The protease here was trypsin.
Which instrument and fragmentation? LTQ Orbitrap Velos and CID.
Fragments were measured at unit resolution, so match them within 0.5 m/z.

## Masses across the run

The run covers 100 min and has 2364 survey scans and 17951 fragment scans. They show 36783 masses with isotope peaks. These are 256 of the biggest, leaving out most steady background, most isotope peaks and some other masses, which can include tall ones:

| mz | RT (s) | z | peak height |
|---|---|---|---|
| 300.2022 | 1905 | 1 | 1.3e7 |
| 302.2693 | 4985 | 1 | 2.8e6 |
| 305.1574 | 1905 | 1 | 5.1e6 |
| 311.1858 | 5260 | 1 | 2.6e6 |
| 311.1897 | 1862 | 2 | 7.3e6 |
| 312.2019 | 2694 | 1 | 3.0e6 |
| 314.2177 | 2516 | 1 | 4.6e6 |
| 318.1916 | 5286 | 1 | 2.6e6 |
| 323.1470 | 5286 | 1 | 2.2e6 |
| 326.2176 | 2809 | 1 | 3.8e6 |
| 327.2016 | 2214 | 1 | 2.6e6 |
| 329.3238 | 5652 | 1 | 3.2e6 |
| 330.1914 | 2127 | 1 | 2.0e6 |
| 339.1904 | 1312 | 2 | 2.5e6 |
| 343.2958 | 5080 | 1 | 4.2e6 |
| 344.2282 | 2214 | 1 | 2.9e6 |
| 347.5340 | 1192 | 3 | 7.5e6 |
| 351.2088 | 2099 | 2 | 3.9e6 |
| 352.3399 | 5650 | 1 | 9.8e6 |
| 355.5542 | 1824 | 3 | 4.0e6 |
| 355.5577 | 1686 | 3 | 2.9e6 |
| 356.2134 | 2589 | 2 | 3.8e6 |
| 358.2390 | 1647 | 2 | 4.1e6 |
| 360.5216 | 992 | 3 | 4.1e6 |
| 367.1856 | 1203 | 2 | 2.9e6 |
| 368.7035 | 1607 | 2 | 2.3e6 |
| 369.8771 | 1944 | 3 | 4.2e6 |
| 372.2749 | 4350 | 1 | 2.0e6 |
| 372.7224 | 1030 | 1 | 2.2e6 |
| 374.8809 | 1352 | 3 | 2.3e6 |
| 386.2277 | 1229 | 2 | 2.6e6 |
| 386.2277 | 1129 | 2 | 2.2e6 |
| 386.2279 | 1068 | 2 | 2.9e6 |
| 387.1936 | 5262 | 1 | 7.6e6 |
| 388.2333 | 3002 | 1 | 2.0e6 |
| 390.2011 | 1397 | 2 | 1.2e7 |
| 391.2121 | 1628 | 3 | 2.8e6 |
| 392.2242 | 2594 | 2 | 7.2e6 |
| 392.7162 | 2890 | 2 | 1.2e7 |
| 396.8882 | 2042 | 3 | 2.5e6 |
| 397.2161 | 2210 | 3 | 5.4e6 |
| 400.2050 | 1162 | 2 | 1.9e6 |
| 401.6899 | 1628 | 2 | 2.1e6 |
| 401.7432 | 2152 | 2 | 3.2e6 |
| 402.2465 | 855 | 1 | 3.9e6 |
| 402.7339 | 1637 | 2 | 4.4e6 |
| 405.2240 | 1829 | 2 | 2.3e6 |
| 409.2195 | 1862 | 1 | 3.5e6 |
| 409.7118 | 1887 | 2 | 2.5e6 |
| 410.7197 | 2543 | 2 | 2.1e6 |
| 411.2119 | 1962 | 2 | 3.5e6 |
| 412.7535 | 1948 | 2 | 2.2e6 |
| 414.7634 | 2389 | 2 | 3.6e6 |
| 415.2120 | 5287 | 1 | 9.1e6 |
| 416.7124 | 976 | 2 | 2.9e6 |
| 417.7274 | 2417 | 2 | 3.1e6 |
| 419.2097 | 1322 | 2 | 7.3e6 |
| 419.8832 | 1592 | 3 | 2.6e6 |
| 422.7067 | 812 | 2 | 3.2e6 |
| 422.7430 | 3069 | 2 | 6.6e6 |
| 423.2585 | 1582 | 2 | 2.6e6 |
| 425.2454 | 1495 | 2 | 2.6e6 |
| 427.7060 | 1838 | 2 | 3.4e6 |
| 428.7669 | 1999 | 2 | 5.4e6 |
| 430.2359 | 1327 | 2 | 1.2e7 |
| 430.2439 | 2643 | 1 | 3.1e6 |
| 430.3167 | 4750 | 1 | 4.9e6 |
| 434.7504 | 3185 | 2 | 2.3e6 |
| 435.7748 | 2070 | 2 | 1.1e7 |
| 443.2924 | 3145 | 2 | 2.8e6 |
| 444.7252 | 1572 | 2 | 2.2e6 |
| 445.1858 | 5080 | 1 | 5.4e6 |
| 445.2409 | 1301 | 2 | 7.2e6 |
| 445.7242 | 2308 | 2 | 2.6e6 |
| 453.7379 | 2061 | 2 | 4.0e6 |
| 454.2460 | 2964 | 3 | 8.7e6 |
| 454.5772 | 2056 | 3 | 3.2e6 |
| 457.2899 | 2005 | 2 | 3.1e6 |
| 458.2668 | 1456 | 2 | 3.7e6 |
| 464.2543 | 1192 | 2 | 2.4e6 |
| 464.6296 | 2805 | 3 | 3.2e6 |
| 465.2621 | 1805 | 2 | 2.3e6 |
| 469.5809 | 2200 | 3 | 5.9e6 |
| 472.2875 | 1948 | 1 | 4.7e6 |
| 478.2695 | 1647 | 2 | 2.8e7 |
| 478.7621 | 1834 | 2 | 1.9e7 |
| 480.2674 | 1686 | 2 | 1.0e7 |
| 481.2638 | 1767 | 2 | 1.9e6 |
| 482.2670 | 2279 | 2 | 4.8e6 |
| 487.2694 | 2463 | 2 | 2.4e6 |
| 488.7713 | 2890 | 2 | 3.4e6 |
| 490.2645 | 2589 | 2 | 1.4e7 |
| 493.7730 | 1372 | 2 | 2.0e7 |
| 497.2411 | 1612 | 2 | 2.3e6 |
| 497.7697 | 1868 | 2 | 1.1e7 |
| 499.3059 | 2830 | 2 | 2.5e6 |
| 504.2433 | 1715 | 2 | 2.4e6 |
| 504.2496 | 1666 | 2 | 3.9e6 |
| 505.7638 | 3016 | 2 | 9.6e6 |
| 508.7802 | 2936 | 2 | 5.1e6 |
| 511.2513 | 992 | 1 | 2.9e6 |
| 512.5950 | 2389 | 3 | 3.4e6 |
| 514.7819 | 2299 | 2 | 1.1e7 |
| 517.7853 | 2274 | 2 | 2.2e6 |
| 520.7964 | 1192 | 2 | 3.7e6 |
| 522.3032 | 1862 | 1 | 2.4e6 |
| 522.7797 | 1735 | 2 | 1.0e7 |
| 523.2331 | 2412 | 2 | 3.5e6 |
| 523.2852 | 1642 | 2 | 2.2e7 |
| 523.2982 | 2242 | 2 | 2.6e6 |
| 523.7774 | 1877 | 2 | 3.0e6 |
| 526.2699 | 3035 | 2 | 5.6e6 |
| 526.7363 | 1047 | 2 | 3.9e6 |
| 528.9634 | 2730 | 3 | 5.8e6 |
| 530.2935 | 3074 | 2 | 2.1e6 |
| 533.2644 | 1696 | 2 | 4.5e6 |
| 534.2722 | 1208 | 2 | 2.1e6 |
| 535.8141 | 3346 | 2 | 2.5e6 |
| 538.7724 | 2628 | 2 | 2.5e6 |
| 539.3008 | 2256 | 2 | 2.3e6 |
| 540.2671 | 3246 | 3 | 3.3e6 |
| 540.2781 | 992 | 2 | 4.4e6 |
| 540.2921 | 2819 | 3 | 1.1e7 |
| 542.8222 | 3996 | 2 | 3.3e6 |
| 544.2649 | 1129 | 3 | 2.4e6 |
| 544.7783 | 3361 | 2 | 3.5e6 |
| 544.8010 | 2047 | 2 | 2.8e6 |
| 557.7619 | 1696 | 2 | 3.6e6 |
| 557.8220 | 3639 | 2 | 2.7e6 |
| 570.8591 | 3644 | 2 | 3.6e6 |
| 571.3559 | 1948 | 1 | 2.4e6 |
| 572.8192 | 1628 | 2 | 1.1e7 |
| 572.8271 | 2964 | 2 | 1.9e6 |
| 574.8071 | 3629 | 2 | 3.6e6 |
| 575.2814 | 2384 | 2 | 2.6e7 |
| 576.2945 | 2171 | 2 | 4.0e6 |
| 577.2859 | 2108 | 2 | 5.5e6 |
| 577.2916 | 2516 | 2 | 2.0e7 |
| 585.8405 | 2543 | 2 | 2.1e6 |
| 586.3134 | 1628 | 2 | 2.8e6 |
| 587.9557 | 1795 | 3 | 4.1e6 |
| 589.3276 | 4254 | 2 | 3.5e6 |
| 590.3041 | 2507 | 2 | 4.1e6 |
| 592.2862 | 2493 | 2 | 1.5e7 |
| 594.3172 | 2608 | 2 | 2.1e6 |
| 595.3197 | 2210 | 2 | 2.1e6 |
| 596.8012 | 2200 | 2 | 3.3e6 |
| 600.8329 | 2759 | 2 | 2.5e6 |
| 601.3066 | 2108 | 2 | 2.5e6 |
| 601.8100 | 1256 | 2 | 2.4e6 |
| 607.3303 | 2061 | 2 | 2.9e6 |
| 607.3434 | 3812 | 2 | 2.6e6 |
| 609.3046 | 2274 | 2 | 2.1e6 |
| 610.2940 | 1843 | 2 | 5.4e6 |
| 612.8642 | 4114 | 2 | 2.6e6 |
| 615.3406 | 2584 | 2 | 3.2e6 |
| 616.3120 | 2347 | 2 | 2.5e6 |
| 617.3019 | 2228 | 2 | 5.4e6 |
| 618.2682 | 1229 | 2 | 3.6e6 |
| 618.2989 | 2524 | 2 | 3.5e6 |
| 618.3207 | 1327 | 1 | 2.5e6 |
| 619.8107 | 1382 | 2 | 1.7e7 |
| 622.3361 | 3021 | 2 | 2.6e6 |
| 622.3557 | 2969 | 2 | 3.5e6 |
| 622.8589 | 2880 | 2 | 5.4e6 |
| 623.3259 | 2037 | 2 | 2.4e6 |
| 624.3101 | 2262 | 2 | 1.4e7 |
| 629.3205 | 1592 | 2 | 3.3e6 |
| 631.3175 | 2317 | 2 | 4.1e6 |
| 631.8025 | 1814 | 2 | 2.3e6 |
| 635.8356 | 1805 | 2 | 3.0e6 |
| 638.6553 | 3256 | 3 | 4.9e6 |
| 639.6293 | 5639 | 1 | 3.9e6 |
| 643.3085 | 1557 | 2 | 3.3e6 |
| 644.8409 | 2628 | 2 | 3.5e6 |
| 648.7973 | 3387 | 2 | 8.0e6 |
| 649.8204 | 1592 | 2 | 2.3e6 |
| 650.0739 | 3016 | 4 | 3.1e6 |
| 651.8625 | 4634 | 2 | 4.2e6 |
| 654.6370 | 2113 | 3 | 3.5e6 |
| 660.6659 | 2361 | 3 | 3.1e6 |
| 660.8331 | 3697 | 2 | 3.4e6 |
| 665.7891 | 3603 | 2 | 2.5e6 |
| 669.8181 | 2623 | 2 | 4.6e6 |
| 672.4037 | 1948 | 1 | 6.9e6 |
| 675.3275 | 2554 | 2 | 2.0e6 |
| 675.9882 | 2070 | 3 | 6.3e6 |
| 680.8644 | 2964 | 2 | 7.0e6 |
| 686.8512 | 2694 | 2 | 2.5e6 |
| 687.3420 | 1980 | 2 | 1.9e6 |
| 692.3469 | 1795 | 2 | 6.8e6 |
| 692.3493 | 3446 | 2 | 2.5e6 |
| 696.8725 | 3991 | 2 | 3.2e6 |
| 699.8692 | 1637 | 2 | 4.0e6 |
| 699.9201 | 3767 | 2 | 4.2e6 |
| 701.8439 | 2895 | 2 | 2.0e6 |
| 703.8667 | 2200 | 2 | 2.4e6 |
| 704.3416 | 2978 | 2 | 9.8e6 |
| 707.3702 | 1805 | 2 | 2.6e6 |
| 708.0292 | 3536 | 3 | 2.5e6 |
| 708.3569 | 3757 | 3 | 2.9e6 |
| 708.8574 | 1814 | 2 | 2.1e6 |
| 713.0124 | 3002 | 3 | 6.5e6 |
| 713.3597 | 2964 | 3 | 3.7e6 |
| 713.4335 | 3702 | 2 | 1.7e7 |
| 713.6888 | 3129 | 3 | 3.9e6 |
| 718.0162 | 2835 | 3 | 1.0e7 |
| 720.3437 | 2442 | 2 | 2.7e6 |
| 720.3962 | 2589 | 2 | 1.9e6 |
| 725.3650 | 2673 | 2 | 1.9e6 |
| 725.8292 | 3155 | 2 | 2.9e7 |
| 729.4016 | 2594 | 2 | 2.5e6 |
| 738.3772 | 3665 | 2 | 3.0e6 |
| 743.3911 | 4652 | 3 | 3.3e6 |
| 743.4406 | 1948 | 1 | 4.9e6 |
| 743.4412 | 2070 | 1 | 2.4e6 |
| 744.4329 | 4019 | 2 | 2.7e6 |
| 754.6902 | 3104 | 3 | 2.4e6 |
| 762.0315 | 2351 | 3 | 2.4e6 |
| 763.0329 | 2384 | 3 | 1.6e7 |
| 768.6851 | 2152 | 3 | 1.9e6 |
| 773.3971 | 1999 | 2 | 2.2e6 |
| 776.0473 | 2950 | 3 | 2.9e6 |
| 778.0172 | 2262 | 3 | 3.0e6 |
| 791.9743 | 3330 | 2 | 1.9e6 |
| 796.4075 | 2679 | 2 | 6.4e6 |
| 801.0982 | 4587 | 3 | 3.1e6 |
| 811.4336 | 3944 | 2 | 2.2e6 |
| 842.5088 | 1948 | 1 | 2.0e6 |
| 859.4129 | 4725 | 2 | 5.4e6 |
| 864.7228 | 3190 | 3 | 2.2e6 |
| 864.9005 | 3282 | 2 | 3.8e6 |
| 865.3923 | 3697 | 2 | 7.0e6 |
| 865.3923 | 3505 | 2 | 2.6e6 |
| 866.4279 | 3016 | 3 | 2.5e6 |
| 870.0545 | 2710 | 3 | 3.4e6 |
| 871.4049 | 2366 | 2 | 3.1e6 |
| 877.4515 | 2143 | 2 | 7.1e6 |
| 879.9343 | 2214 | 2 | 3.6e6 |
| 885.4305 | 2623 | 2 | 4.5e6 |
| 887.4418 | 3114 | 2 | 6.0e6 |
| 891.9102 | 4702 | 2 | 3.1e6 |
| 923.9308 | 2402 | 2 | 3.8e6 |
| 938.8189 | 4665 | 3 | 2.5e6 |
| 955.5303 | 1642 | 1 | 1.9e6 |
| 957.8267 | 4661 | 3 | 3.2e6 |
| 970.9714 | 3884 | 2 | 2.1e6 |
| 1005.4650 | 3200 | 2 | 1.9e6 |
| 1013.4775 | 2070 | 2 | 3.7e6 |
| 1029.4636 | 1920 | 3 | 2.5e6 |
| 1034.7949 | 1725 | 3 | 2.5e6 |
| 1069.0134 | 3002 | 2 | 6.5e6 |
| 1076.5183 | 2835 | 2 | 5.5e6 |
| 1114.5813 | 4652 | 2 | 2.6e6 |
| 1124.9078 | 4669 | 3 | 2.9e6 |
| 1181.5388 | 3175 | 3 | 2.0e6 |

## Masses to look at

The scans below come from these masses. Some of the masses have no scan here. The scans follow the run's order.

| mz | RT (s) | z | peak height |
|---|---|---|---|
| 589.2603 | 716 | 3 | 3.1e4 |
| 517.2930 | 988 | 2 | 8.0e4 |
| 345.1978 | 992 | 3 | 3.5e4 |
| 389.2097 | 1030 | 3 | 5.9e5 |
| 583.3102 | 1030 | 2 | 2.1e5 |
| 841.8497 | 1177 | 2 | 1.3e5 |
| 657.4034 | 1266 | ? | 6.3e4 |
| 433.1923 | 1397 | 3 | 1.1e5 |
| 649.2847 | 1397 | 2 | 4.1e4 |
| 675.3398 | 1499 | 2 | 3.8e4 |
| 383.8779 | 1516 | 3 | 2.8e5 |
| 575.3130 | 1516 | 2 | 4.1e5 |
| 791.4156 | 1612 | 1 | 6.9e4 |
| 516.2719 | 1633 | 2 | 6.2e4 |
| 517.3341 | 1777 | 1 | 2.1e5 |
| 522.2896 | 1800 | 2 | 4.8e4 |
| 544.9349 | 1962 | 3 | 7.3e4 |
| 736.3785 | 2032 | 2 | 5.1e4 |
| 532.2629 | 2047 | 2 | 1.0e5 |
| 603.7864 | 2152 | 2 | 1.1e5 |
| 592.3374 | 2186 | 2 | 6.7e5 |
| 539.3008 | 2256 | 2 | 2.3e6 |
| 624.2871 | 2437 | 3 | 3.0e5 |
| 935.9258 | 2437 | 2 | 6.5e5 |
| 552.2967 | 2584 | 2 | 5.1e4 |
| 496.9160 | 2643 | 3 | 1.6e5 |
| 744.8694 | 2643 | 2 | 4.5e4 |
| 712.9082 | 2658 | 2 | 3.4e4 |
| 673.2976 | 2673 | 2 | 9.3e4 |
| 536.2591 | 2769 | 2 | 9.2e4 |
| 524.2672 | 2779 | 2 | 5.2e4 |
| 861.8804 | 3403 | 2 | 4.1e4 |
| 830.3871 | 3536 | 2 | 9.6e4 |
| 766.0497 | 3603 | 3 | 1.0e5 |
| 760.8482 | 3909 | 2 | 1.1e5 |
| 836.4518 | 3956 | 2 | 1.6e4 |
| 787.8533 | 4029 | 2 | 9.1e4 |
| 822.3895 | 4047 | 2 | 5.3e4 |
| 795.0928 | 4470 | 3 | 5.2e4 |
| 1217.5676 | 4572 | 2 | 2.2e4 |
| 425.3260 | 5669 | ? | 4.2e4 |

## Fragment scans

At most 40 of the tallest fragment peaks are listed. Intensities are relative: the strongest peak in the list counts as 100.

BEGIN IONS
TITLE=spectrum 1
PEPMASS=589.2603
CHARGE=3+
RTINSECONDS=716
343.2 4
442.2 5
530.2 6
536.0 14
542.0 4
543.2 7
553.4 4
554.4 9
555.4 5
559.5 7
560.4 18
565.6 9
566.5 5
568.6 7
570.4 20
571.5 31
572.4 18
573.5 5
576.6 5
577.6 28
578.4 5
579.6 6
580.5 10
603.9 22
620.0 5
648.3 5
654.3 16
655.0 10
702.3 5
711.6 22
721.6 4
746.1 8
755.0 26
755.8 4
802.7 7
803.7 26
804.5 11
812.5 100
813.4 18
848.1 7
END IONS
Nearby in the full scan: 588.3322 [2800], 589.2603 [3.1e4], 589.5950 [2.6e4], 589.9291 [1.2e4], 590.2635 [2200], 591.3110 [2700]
Sequence: AADSNTSSSDNNSSRPR - 90%
Fragment ions:
603.9: y11²⁺
654.3: y12²⁺
711.6: y13²⁺
755.0: y14²⁺
812.5: y15²⁺
848.1: y16²⁺
565.6: y16³⁺
442.2: b5-NH3
543.2: b6-NH3
560.4: y10²⁺ or b6

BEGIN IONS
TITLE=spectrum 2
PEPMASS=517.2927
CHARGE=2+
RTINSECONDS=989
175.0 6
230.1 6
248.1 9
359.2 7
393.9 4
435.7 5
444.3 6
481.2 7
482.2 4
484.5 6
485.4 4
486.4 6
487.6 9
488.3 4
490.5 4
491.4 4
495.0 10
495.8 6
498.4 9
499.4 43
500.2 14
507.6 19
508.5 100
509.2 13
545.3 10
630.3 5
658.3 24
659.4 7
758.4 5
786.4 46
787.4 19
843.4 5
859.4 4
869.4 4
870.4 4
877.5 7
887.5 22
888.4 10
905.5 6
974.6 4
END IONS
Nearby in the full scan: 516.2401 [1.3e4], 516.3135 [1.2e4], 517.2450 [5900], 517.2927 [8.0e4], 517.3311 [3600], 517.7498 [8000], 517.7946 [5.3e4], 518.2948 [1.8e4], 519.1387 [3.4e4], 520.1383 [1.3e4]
Sequence: RPQYLQTK - 99%
Fragment ions:
248.1: y2
877.5: y7
545.3: b4
658.3: b5
786.4: b6
887.5: b7
230.1: y2-H2O
359.2: y3-NH3
869.4: b7-H2O
630.3: a5
758.4: a6
508.5: parent-H2O²⁺
509.2: parent-NH3²⁺
659.4: b5 isotope
787.4: b6 isotope
888.4: b7 isotope

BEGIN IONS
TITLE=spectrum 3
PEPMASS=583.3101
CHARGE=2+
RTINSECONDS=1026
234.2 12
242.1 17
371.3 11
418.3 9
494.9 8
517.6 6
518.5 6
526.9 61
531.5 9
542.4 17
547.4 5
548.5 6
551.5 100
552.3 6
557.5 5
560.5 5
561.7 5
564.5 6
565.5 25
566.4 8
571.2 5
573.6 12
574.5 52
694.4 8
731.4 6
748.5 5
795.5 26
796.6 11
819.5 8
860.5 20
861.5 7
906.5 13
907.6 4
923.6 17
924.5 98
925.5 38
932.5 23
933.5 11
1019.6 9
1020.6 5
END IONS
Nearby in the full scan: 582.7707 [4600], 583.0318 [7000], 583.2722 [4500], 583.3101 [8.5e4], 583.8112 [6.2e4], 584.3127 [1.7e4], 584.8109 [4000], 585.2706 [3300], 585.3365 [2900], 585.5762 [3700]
Sequence: LKETM[+15.9949]EAISK - 99%
Fragment ions:
234.2: y2
418.3: y4
547.4: y5
694.4: y6
795.5: y7
924.5: y8
526.9: y9²⁺
242.1: b2
371.3: b3
748.5: b6
819.5: b7
932.5: b8
1019.6: b9
906.5: y8-H2O
731.4: b6-NH3
574.5: parent-H2O²⁺
796.6: y7 isotope
907.6: y8-H2O isotope
925.5: y8 isotope
933.5: b8 isotope
1020.6: b9 isotope

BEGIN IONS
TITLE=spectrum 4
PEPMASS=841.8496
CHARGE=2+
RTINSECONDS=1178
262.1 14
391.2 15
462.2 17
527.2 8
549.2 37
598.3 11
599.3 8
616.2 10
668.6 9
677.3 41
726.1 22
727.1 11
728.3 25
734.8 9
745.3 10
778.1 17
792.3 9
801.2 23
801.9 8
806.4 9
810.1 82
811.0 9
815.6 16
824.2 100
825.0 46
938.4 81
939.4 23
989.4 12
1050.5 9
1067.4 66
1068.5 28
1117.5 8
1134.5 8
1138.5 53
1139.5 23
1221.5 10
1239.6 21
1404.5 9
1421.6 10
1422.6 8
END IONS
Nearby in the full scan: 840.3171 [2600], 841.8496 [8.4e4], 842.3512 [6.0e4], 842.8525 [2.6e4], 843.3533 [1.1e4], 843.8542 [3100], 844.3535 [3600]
Sequence: no confident match

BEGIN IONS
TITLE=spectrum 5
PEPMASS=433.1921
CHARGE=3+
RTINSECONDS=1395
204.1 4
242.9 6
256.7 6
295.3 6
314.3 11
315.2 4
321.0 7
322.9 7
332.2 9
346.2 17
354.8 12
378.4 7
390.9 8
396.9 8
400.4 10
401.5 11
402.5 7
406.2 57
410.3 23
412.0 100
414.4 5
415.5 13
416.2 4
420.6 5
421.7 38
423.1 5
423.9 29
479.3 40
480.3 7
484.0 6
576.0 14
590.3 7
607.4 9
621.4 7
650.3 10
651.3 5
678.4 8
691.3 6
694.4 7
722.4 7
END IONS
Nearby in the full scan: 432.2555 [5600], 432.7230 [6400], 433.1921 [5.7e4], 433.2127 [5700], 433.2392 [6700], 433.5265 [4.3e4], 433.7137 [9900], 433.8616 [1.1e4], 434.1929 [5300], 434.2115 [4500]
Sequence: M[+15.9949]GHYADQFQGK - 99%
Fragment ions:
204.1: y2
332.2: y3
479.3: y4
607.4: y5
722.4: y6
691.3: b6
346.2: b6²⁺
410.3: b7²⁺
484.0: b8²⁺
314.3: y3-H2O or a3
480.3: y4 isotope

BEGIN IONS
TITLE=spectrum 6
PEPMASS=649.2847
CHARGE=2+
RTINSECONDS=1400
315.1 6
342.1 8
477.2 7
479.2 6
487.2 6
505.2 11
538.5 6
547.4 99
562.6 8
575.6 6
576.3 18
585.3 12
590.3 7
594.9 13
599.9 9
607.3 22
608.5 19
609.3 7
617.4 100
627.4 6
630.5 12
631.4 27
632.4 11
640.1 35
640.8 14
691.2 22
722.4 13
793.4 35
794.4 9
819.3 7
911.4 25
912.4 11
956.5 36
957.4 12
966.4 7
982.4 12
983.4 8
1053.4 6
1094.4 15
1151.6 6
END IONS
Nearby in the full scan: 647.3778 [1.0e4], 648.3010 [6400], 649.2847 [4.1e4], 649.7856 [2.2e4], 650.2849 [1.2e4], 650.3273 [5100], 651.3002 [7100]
The same neutral mass as scan 5, in a different charge state and at about the same time. Shared peaks include that scan's b6, y4, y5 and y6.
Sequence: M[+15.9949]GHYADQFQGK - 99%
Fragment ions:
479.2: y4
607.3: y5
722.4: y6
793.4: y7
956.5: y8
547.4: y9²⁺
342.1: b3
505.2: b4
691.2: b6
819.3: b7
966.4: b8
1094.4: b9
1151.6: b10
315.1: y3-NH3
590.3: y5-NH3
487.2: b4-H2O
477.2: a4
640.1: parent-H2O²⁺
794.4: y7 isotope
957.4: y8 isotope

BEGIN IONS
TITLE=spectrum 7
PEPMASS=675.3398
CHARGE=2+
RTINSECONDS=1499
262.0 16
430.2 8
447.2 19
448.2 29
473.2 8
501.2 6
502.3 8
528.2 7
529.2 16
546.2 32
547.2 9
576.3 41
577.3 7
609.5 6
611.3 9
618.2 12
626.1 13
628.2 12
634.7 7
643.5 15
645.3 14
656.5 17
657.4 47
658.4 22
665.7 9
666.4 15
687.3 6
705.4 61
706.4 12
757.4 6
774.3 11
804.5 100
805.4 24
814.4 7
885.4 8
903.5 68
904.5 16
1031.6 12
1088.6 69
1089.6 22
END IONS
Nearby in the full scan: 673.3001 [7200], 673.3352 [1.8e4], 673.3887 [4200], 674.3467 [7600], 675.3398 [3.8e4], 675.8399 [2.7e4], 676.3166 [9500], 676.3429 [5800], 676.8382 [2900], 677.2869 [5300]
Sequence: NM[+15.9949]GQVVEGATTVK - 99%
Fragment ions:
448.2: y4
576.3: y6
705.4: y7
804.5: y8
903.5: y9
1031.6: y10
1088.6: y11
262.0: b2
447.2: b4
546.2: b5
645.3: b6
774.3: b7
501.2: y5-H2O
502.3: y5-NH3
687.3: y7-H2O
609.5: y12-H2O²⁺
430.2: b4-NH3
528.2: b5-H2O
529.2: b5-NH3
628.2: b6-NH3
757.4: b7-NH3
814.4: b8-NH3
885.4: b9-NH3
666.4: parent-H2O²⁺
547.2: b5 isotope
577.3: y6 isotope
706.4: y7 isotope
805.4: y8 isotope
904.5: y9 isotope
1089.6: y11 isotope

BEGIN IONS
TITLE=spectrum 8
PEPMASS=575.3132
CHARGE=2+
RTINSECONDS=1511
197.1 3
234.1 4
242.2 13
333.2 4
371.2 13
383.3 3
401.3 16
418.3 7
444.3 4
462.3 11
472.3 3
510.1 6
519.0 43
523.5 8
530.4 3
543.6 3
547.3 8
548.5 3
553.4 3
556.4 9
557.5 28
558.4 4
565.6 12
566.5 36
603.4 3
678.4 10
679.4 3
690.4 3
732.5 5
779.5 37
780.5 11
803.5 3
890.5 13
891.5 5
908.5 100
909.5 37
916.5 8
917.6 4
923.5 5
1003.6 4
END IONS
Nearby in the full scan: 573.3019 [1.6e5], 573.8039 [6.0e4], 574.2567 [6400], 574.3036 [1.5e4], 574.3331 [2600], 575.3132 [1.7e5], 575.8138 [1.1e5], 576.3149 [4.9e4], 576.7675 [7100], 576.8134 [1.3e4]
Relative to scan 3, the neutral mass is about 15.99 Da lighter. The peaks in common include scan 3's b2, b3, y2, y4 and y5. Shifted by that mass: scan 3's b6 to 732.5, b7 to 803.5, b8 to 916.5, b9 to 1003.6, y6 to 678.4.
Sequence: LKETMEAISK - 99%
Fragment ions:
234.1: y2
418.3: y4
547.3: y5
678.4: y6
779.5: y7
908.5: y8
519.0: y9²⁺
242.2: b2
371.2: b3
472.3: b4
603.4: b5
732.5: b6
803.5: b7
916.5: b8
1003.6: b9
401.3: y4-NH3
530.4: y5-NH3
890.5: y8-H2O
444.3: a4
566.5: parent-H2O²⁺
679.4: y6 isotope
780.5: y7 isotope
909.5: y8 isotope
917.6: b8 isotope

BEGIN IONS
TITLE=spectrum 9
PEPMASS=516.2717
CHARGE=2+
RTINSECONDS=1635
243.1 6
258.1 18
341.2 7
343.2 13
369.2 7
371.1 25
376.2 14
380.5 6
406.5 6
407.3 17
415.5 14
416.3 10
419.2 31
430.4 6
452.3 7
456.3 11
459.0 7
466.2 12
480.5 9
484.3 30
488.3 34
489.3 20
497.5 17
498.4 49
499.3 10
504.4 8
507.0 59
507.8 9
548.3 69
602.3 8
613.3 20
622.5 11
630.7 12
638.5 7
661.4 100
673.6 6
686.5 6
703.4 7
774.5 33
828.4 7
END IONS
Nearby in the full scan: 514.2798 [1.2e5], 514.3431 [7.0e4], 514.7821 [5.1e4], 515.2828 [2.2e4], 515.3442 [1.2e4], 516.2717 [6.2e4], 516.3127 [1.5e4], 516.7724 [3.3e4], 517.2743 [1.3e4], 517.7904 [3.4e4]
Sequence: AGEILESQGK - 98%
Fragment ions:
419.2: y4
548.3: y5
661.4: y6
774.5: y7
452.3: y8²⁺
258.1: b3
371.1: b4
484.3: b5
613.3: b6
828.4: b8
466.2: b5-H2O
343.2: a4
456.3: a5
507.0: parent-H2O²⁺

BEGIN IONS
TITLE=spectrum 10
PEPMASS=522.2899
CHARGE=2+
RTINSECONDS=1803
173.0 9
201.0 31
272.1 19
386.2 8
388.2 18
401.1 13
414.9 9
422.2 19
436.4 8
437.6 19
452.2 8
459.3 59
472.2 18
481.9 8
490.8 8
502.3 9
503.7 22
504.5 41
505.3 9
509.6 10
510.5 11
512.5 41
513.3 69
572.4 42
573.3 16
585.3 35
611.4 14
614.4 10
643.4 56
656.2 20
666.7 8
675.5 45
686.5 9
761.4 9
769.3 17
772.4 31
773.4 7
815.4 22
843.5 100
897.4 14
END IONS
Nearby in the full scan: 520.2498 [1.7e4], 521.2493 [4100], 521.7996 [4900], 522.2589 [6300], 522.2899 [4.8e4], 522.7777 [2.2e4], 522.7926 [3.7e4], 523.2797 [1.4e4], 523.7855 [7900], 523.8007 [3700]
Sequence: AEAEAIAIQK - 99%
Fragment ions:
388.2: y3
459.3: y4
572.4: y5
643.4: y6
772.4: y7
843.5: y8
422.2: y8²⁺
201.0: b2
272.1: b3
401.1: b4
472.2: b5
585.3: b6
656.2: b7
769.3: b8
897.4: b9
173.0: a2
513.3: parent-H2O²⁺
573.3: y5 isotope
773.4: y7 isotope

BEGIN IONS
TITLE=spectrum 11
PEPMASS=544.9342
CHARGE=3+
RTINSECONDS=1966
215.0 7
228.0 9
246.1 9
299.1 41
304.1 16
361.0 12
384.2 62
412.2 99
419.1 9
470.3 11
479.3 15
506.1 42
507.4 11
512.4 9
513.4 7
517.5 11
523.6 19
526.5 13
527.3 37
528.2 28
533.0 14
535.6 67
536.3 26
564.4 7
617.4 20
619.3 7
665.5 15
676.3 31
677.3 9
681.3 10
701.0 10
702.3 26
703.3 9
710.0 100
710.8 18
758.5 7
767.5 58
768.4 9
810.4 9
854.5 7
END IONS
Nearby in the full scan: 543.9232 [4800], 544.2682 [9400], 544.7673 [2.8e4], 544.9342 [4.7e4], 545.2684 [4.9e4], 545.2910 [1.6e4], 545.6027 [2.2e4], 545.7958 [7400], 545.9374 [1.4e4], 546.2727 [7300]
Sequence: VDGKPLAEM[+15.9949]GLSDER - 99%
Fragment ions:
304.1: y2
419.1: y3
506.1: y4
619.3: y5
676.3: y6
412.2: y7²⁺
512.4: y9²⁺
617.4: y11²⁺
710.0: y13²⁺
767.5: y14²⁺
215.0: b2
810.4: b8
564.4: b11²⁺
665.5: b13²⁺
701.0: y13-H2O²⁺
758.5: y14-H2O²⁺
470.3: b9-H2O²⁺
479.3: b9²⁺ or b5-H2O
681.3: b7 or y12²⁺
677.3: y6 isotope

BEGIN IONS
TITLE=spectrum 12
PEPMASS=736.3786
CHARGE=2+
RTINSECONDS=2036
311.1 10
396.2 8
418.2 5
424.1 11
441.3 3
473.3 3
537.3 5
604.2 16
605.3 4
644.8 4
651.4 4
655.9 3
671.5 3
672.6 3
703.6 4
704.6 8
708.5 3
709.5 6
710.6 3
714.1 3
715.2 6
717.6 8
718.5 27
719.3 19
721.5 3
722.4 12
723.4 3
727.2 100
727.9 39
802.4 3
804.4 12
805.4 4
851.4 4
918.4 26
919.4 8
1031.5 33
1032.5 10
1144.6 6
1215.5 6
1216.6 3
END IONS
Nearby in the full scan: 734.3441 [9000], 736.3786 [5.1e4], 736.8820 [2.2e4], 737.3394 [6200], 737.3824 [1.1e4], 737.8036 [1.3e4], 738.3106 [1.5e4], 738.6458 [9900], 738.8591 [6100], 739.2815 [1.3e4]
Sequence: QQAILNAEGEATAR - 99%
Fragment ions:
418.2: y4
604.2: y6
804.4: y8
918.4: y9
1031.5: y10
1144.6: y11
1215.5: y12
441.3: b4
311.1: b3-NH3
424.1: b4-NH3
537.3: b5-NH3
651.4: b6-NH3
721.5: b7-H2O
722.4: b7-NH3
851.4: b8-NH3
727.2: parent-H2O²⁺
605.3: y6 isotope
723.4: b7-NH3 isotope
805.4: y8 isotope
919.4: y9 isotope
1032.5: y10 isotope
1216.6: y12 isotope

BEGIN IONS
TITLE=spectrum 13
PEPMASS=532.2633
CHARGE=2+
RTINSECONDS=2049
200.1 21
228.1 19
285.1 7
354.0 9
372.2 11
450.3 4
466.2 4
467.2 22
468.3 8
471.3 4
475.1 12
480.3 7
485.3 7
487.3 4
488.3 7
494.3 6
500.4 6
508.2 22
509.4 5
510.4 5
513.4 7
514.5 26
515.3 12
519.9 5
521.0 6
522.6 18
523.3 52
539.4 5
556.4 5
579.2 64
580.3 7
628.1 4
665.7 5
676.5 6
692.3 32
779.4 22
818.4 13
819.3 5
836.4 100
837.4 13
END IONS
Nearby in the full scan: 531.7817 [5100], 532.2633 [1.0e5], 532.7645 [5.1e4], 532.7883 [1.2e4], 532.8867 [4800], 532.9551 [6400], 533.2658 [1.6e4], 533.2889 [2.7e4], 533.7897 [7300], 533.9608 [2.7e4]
Sequence: NLGSIADM[+15.9949]AR - 99%
Fragment ions:
508.2: y4
579.2: y5
692.3: y6
779.4: y7
836.4: y8
475.1: y9²⁺
228.1: b2
285.1: b3
372.2: b4
485.3: b5
556.4: b6
818.4: b8
354.0: b4-H2O
467.2: b5-H2O
539.4: b6-NH3
200.1: a2
523.3: parent-H2O²⁺
509.4: y4 isotope
580.3: y5 isotope
837.4: y8 isotope

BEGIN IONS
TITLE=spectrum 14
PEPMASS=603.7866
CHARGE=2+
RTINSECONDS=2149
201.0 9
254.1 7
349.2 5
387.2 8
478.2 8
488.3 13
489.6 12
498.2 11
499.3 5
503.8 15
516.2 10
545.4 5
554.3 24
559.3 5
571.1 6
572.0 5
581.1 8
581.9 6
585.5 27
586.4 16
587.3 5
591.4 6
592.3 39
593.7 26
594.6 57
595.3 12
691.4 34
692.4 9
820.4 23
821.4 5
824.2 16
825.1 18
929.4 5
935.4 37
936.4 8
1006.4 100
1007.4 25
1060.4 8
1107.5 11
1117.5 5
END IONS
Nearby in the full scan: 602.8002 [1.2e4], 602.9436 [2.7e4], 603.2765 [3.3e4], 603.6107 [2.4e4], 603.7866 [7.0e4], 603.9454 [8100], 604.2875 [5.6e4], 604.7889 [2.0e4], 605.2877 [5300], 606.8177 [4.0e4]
Sequence: VTADEVNEAMK - 99%
Fragment ions:
349.2: y3
478.2: y4
592.3: y5
691.4: y6
820.4: y7
935.4: y8
1006.4: y9
503.8: y9²⁺
1107.5: y10
554.3: y10²⁺
201.0: b2
387.2: b4
516.2: b5
929.4: b9
1060.4: b10
545.4: y10-H2O²⁺
254.1: b3-H2O
498.2: b5-H2O
594.6: parent-H2O²⁺
499.3: b5-H2O isotope
692.4: y6 isotope
821.4: y7 isotope
936.4: y8 isotope
1007.4: y9 isotope

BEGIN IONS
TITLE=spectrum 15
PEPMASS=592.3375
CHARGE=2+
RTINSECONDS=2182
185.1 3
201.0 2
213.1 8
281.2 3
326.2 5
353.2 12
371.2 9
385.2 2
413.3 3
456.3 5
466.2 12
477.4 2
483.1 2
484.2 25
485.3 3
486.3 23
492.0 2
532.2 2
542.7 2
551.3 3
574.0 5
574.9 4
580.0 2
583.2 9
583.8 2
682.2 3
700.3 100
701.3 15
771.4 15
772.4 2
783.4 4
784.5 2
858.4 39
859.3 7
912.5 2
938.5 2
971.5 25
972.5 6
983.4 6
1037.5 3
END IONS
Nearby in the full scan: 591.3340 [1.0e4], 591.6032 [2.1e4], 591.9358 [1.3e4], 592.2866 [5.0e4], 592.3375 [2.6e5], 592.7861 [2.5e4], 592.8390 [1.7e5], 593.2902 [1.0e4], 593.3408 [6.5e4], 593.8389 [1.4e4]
Sequence: unidentified

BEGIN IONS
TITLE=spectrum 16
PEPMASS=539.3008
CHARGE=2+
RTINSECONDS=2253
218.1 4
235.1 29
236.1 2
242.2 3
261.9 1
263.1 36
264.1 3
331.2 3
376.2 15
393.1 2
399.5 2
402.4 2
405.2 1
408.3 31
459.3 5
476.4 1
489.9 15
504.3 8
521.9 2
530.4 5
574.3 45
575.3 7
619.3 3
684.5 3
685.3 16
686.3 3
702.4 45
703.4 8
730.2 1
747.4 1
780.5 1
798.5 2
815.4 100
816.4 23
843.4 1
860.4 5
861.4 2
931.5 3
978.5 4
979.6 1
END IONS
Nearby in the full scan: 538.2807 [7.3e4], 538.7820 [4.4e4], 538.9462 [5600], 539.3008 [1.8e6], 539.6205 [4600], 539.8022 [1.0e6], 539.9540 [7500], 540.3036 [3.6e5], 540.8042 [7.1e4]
Sequence: YVLQAQIDK - 98%
Fragment ions:
574.3: y5
702.4: y6
815.4: y7
408.3: y7²⁺
263.1: b2
376.2: b3
504.3: b4
575.3: b5
703.4: b6
931.5: b8
684.5: y6-H2O
235.1: a2
685.3: b6-H2O or y6-NH3
530.4: parent-H2O²⁺

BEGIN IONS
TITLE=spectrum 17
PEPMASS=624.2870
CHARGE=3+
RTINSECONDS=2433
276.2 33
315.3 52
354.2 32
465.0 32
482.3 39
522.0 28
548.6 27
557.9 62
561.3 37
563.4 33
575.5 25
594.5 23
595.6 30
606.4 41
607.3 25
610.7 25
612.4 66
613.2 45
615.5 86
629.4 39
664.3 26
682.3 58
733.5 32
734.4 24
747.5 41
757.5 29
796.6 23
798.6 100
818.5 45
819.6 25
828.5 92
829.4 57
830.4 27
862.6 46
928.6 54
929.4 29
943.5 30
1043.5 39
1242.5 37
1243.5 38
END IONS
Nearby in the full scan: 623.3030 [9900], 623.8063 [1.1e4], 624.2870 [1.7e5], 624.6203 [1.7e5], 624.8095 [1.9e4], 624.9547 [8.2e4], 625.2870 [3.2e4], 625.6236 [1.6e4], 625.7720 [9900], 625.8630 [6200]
Sequence: SQSESYFVDAQPQQKE - 99%
Fragment ions:
276.2: y2
629.4: y5
315.3: y5²⁺
757.5: y6
943.5: y8
522.0: y9²⁺
595.6: y10²⁺
682.3: b6
928.6: b8
465.0: b8²⁺
1043.5: b9
557.9: b10²⁺
1242.5: b11
798.6: b14²⁺
862.6: b15²⁺
664.3: b6-H2O
548.6: b10-H2O²⁺
828.5: y7 or y14²⁺
929.4: b8 isotope

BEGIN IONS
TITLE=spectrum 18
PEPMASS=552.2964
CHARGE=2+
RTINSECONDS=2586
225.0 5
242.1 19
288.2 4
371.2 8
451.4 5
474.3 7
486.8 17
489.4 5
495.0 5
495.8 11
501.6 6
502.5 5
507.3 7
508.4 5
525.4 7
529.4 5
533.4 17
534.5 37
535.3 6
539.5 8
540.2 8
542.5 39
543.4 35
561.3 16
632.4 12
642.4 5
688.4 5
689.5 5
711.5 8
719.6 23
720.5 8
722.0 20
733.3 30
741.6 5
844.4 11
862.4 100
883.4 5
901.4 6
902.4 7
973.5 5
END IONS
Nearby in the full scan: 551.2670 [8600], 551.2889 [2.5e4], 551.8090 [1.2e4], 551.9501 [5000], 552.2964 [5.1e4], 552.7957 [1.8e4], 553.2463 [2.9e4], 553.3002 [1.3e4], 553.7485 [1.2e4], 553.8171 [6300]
Sequence: IQETASWLR - 99%
Fragment ions:
288.2: y2
474.3: y3
561.3: y4
632.4: y5
733.3: y6
862.4: y7
495.8: y8²⁺
242.1: b2
371.2: b3
844.4: y7-H2O
973.5: y8-NH3
486.8: y8-H2O²⁺
225.0: b2-NH3
525.4: b5-H2O
901.4: a8

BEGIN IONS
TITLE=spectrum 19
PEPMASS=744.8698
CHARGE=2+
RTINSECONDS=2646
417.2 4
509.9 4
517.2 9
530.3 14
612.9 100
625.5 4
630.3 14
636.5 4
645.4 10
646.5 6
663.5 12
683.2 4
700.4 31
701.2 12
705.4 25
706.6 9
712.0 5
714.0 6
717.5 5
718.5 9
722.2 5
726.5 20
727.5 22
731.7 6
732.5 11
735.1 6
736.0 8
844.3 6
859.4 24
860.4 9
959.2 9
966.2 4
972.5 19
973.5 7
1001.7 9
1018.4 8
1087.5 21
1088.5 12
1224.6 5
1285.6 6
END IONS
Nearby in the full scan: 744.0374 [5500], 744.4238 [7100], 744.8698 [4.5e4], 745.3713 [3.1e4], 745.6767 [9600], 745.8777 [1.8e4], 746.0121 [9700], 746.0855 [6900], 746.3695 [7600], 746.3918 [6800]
Sequence: YTHDIDVDLNVGK - 99%
Fragment ions:
417.2: y4
530.3: y5
645.4: y6
859.4: y8
972.5: y9
1087.5: y10
1224.6: y11
612.9: y11²⁺
663.5: y12²⁺
517.2: b4
630.3: b5
844.3: b7
959.2: b8
1285.6: b11
726.5: y7-H2O
736.0: parent-H2O²⁺
860.4: y8 isotope
973.5: y9 isotope
1088.5: y10 isotope

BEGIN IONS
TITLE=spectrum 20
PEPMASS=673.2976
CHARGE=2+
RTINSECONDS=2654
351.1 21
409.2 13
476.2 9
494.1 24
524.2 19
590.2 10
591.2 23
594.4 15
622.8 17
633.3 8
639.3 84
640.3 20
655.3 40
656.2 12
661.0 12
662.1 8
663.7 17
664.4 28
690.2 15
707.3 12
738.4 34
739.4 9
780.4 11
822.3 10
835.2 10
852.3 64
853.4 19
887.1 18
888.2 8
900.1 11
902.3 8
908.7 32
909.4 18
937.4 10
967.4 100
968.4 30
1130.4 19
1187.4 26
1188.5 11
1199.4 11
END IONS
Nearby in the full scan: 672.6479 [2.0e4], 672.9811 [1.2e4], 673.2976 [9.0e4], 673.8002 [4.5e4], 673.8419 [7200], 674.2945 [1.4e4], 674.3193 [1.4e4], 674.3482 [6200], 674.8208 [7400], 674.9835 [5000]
Sequence: TGGYDNVDDYVK - 99%
Fragment ions:
409.2: y3
524.2: y4
639.3: y5
738.4: y6
852.3: y7
967.4: y8
1130.4: y9
1187.4: y10
594.4: y10²⁺
622.8: y11²⁺
494.1: b5
707.3: b7
822.3: b8
937.4: b9
1199.4: b11
476.2: b5-H2O
590.2: b6-H2O
591.2: b6-NH3
690.2: b7-NH3
351.1: a4
664.4: parent-H2O²⁺
640.3: y5 isotope
739.4: y6 isotope
853.4: y7 isotope
968.4: y8 isotope
1188.5: y10 isotope

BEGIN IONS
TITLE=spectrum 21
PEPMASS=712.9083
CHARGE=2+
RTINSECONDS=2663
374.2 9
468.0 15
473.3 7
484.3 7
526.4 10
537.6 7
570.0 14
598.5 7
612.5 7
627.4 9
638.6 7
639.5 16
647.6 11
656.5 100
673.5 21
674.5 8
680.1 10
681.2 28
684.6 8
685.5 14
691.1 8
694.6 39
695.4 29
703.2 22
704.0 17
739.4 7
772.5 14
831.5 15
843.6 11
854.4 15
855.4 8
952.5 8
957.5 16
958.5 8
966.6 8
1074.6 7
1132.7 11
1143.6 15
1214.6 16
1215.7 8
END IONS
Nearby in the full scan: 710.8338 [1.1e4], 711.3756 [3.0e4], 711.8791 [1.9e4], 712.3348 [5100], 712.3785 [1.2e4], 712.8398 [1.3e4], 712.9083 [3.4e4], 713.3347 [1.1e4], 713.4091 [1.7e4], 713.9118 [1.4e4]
Sequence: LPAGENAVTVVAVGK - 99%
Fragment ions:
374.2: y4
473.3: y5
673.5: y7
772.5: y8
843.6: y9
957.5: y10
1143.6: y12
1214.6: y13
656.5: y14²⁺
952.5: b10
674.5: y7 isotope
958.5: y10 isotope
1215.7: y13 isotope

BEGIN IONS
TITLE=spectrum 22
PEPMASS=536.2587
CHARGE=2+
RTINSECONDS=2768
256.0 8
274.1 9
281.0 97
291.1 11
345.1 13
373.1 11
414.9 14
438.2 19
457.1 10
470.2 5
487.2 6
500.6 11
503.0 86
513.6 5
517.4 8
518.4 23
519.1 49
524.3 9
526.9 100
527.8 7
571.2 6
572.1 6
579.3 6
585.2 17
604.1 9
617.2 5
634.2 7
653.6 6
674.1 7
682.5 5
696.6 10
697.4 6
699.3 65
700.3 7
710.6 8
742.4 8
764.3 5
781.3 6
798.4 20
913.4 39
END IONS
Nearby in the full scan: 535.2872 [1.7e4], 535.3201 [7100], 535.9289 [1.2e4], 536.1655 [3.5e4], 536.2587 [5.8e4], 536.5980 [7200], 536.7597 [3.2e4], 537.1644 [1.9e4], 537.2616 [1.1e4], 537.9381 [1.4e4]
Sequence: ASDVNFFSGK - 99%
Fragment ions:
291.1: y3
438.2: y4
585.2: y5
699.3: y6
798.4: y7
913.4: y8
457.1: y8²⁺
500.6: y9²⁺
274.1: b3
373.1: b4
487.2: b5
634.2: b6
781.3: b7
256.0: b3-H2O
470.2: b5-NH3
617.2: b6-NH3
764.3: b7-NH3
345.1: a4
526.9: parent-H2O²⁺
700.3: y6 isotope

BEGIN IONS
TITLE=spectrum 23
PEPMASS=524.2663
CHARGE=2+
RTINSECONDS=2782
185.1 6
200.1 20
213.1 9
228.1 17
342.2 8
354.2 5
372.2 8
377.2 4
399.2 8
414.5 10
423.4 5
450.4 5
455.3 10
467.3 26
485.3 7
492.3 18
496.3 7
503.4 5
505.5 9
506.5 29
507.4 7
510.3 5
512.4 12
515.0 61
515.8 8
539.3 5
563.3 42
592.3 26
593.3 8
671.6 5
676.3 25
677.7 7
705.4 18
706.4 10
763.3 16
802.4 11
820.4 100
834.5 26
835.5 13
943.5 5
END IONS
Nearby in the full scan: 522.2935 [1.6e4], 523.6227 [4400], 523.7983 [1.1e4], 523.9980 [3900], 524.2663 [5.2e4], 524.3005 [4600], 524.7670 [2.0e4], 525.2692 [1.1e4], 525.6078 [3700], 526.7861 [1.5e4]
Compared with scan 13, this peptide measures about 15.99 Da lighter. Shared peaks include scan 13's b2, b4 and b5. Moved by the same mass: that scan's b8 to 802.4, y4 to 492.3, y5 to 563.3, y6 to 676.3, y7 to 763.3.
Sequence: NLGSIADMAR - 99%
Fragment ions:
377.2: y3
492.3: y4
563.3: y5
676.3: y6
763.3: y7
820.4: y8
228.1: b2
372.2: b4
485.3: b5
802.4: b8
354.2: b4-H2O
539.3: b6-NH3
200.1: a2
467.3: b5-H2O or y9²⁺
515.0: parent-H2O²⁺

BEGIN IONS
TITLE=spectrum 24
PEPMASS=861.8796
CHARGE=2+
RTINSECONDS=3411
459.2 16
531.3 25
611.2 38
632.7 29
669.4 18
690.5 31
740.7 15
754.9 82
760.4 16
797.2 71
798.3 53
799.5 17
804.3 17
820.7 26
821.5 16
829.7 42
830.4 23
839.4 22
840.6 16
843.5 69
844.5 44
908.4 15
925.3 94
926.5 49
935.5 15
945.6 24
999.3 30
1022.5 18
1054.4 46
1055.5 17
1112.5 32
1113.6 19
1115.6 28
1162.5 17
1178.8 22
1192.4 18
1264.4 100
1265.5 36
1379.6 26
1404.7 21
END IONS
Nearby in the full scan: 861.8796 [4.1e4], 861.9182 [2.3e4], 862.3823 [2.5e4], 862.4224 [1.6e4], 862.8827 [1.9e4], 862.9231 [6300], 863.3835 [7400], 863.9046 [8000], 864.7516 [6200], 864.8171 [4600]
Sequence: LTEDPIEGAWSDDM[+15.9949]K - 99%
Fragment ions:
611.2: y5
797.2: y6
925.3: y8
1054.4: y9
1264.4: y11
632.7: y11²⁺
1379.6: y12
690.5: y12²⁺
754.9: y13²⁺
459.2: b4
669.4: b6
1112.5: b10
908.4: b9-H2O
1055.5: y9 isotope
1113.6: b10 isotope
1265.5: y11 isotope

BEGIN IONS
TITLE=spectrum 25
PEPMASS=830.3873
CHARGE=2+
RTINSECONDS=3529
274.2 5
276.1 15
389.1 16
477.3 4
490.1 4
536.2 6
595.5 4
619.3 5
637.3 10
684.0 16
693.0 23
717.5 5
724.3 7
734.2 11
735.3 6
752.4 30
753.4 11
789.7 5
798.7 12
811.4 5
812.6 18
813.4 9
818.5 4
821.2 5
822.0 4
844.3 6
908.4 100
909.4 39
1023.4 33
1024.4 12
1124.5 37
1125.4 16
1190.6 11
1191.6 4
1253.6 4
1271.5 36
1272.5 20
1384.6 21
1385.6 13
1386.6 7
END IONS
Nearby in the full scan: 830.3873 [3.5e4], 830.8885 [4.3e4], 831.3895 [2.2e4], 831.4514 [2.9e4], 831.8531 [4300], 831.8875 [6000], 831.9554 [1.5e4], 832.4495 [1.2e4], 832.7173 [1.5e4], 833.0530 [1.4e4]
Sequence: FQIFTDPSSM[+15.9949]TDVR - 99%
Fragment ions:
274.2: y2
490.1: y4
811.4: y7
908.4: y8
1023.4: y9
1124.5: y10
1271.5: y11
1384.6: y12
693.0: y12²⁺
276.1: b2
536.2: b4
752.4: b6
684.0: y12-H2O²⁺
734.2: b6-H2O
389.1: y3 or b3
637.3: y5 or b5
753.4: b6 isotope
909.4: y8 isotope
1024.4: y9 isotope
1125.4: y10 isotope
1272.5: y11 isotope
1385.6: y12 isotope

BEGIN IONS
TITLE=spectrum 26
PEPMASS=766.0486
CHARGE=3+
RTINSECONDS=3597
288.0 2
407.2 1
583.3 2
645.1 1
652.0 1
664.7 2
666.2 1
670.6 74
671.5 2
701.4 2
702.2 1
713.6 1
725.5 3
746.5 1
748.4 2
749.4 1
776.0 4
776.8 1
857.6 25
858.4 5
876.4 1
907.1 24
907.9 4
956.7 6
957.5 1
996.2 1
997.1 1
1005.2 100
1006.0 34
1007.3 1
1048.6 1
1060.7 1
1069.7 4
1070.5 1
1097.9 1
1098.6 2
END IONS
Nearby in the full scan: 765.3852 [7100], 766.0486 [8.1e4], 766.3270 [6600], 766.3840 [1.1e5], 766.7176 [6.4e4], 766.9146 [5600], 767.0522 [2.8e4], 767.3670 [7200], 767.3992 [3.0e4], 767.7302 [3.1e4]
Sequence: TGEPVVYTFDENLDVVNKEK - 90%
Fragment ions:
725.5: y12²⁺
776.0: y13²⁺
857.6: y14²⁺
907.1: y15²⁺
956.7: y16²⁺
1005.2: y17²⁺
670.6: y17³⁺
1069.7: y18²⁺
288.0: b3

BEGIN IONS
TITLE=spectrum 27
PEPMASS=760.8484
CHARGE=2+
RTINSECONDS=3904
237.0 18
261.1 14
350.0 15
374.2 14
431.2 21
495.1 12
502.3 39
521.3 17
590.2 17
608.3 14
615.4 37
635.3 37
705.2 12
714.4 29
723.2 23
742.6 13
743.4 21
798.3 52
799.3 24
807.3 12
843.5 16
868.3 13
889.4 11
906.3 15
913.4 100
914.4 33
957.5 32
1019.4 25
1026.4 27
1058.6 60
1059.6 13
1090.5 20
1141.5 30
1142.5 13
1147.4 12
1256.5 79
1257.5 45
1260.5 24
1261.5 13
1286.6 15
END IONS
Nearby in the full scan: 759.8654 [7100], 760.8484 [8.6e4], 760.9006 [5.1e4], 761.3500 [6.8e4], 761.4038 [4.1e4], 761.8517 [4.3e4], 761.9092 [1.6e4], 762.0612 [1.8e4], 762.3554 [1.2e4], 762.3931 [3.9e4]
Sequence: TYDDLDYNFLNK - 99%
Fragment ions:
261.1: y2
374.2: y3
521.3: y4
635.3: y5
798.3: y6
913.4: y7
1026.4: y8
1141.5: y9
1256.5: y10
495.1: b4
608.3: b5
723.2: b6
1147.4: b9
1260.5: b10
590.2: b5-H2O
705.2: b6-H2O
868.3: b7-H2O
237.0: a2
799.3: y6 isotope
914.4: y7 isotope
1142.5: y9 isotope
1257.5: y10 isotope
1261.5: b10 isotope

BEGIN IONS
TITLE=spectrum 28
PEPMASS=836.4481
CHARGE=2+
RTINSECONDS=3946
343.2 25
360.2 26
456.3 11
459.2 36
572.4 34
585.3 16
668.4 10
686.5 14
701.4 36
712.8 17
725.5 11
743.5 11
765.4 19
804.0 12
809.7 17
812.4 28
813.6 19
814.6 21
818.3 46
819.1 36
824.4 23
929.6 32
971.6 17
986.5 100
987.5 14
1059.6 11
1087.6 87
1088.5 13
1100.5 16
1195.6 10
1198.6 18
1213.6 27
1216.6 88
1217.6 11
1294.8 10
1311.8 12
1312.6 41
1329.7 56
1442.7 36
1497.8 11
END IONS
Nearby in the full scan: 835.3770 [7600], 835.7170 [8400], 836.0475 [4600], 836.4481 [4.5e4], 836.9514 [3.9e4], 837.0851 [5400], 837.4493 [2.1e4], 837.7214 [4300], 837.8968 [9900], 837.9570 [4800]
Sequence: TQIIETGVEELVNAR - 99%
Fragment ions:
360.2: y3
459.2: y4
572.4: y5
701.4: y6
929.6: y8
986.5: y9
1087.6: y10
1216.6: y11
1329.7: y12
1442.7: y13
343.2: b3
456.3: b4
585.3: b5
686.5: b6
743.5: b7
971.6: b9
1100.5: b10
1213.6: b11
1312.6: b12
1497.8: b14
812.4: y7-H2O
1198.6: y11-H2O
1311.8: y12-H2O
668.4: b6-H2O
824.4: b8-H2O
1195.6: b11-H2O
1294.8: b12-H2O
813.6: y7-H2O isotope
987.5: y9 isotope
1088.5: y10 isotope
1217.6: y11 isotope

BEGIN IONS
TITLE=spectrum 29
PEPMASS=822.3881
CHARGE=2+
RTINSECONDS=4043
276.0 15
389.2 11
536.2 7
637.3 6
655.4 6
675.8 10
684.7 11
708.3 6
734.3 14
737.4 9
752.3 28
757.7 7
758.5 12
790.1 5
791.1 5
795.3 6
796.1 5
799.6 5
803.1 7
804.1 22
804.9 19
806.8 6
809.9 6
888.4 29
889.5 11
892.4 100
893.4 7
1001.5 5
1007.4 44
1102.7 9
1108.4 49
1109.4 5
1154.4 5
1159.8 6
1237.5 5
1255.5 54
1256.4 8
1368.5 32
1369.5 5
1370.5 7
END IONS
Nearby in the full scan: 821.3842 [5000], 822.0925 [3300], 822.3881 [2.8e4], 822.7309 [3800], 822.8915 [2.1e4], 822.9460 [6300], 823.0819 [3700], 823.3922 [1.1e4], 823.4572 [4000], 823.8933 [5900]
Relative to scan 25, this peptide measures about 16.00 Da lighter. The peaks in common include that scan's b2, b4 and b6. Shifted by that mass: that scan's y7 to 795.3, y8 to 892.4, y9 to 1007.4, y10 to 1108.4, y11 to 1255.5.
Sequence: FQIFTDPSSMTDVR - 99%
Fragment ions:
708.3: y6
795.3: y7
892.4: y8
1007.4: y9
1108.4: y10
1255.5: y11
1368.5: y12
684.7: y12²⁺
276.0: b2
536.2: b4
637.3: b5
752.3: b6
1154.4: b10
1370.5: b12
675.8: y12-H2O²⁺
734.3: b6-H2O
389.2: y3 or b3
893.4: y8 isotope
1109.4: y10 isotope
1256.4: y11 isotope
1369.5: y12 isotope

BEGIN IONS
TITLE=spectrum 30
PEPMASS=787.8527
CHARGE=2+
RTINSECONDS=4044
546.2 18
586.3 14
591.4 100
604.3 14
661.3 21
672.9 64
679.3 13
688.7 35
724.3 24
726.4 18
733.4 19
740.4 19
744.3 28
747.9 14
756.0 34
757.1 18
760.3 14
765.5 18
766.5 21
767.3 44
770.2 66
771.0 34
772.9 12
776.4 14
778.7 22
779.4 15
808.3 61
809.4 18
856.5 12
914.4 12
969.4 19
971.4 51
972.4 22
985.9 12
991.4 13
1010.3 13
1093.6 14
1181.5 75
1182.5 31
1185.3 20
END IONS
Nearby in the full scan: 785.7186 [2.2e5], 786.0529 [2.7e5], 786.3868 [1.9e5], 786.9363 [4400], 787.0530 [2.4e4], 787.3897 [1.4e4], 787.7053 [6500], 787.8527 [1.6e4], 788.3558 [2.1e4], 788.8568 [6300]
Sequence: DDYPLYFDGVNEK - 99%
Fragment ions:
546.2: y5
661.3: y6
808.3: y7
971.4: y8
1181.5: y10
591.4: y10²⁺
672.9: y11²⁺
604.3: b5
767.3: b6
914.4: b7
586.3: b5-H2O
778.7: parent-H2O²⁺
809.4: y7 isotope
972.4: y8 isotope
1182.5: y10 isotope

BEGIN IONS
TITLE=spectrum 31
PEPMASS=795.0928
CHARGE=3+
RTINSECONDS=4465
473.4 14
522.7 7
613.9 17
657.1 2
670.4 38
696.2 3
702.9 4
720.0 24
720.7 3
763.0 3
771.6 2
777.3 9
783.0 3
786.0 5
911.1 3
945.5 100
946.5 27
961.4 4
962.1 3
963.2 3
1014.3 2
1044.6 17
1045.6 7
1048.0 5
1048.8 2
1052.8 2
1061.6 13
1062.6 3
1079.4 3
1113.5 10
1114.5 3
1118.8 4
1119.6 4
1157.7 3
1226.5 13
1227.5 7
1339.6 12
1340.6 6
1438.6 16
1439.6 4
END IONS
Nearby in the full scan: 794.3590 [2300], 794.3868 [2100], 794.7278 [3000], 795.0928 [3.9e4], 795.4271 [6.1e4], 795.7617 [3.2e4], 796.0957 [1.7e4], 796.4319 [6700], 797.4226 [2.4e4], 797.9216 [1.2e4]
Sequence: no confident match

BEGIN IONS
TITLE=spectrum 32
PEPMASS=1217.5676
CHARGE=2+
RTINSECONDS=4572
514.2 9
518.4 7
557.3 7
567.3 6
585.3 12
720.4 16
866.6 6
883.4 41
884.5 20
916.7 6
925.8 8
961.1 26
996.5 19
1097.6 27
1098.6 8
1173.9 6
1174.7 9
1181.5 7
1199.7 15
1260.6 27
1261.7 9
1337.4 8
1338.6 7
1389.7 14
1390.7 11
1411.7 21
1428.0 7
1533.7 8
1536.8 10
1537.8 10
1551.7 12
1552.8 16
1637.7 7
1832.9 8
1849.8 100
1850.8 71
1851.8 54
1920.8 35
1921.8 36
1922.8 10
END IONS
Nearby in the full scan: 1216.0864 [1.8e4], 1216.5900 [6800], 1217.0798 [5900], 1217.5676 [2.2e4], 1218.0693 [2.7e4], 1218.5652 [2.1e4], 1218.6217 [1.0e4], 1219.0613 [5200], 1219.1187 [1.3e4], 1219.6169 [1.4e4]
Sequence: GLDEVAPN[+0.9840]TFEYTIYSDGSNLK - 95%
Fragment ions:
518.4: y5
720.4: y7
883.4: y8
996.5: y9
1097.6: y10
1260.6: y11
1389.7: y12
1536.8: y13
1637.7: y14
1849.8: y16
925.8: y16²⁺
1920.8: y17
961.1: y17²⁺
514.2: b5
585.3: b6
1174.7: b11
1551.7: b14
866.6: y8-NH3
1832.9: y16-NH3
916.7: y16-H2O²⁺
567.3: b6-H2O
1533.7: b14-H2O
557.3: a6
884.5: y8 isotope
1098.6: y10 isotope
1261.7: y11 isotope
1390.7: y12 isotope
1537.8: y13 isotope
1850.8: y16 isotope
1921.8: y17 isotope

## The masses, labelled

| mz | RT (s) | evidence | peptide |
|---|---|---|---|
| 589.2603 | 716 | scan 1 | AADSNTSSSDNNSSRPR |
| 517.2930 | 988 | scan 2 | RPQYLQTK |
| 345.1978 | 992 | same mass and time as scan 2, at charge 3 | RPQYLQTK |
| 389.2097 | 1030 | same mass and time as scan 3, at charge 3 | LKETM[+15.9949]EAISK |
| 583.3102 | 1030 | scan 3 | LKETM[+15.9949]EAISK |
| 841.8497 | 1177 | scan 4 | unknown |
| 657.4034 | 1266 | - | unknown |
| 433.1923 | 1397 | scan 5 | M[+15.9949]GHYADQFQGK |
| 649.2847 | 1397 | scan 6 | M[+15.9949]GHYADQFQGK |
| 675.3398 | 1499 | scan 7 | NM[+15.9949]GQVVEGATTVK |
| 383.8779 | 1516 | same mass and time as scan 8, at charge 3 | LKETMEAISK |
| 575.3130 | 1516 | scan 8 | LKETMEAISK |
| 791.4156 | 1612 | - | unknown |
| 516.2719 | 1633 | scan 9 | AGEILESQGK |
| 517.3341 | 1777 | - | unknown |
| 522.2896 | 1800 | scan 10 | AEAEAIAIQK |
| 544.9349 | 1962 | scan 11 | VDGKPLAEM[+15.9949]GLSDER |
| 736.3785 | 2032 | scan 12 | QQAILNAEGEATAR |
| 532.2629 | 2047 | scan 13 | NLGSIADM[+15.9949]AR |
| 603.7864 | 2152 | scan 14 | VTADEVNEAMK |
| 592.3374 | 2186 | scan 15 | unknown |
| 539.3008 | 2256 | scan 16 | YVLQAQIDK |
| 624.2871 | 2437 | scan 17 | SQSESYFVDAQPQQKE |
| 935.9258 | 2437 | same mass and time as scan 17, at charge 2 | SQSESYFVDAQPQQKE |
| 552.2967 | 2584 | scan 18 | IQETASWLR |
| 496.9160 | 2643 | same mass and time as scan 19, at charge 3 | YTHDIDVDLNVGK |
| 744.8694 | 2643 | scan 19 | YTHDIDVDLNVGK |
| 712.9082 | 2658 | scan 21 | LPAGENAVTVVAVGK |
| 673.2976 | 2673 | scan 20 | TGGYDNVDDYVK |
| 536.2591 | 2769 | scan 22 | ASDVNFFSGK |
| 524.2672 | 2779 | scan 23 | NLGSIADMAR |
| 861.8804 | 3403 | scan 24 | LTEDPIEGAWSDDM[+15.9949]K |
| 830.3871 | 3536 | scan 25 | FQIFTDPSSM[+15.9949]TDVR |
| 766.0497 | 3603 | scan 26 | TGEPVVYTFDENLDVVNKEK |
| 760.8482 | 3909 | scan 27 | TYDDLDYNFLNK |
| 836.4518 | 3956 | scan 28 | TQIIETGVEELVNAR |
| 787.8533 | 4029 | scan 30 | DDYPLYFDGVNEK |
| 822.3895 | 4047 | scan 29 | FQIFTDPSSMTDVR |
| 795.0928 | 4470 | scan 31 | unknown |
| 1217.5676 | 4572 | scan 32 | GLDEVAPN[+0.9840]TFEYTIYSDGSNLK |
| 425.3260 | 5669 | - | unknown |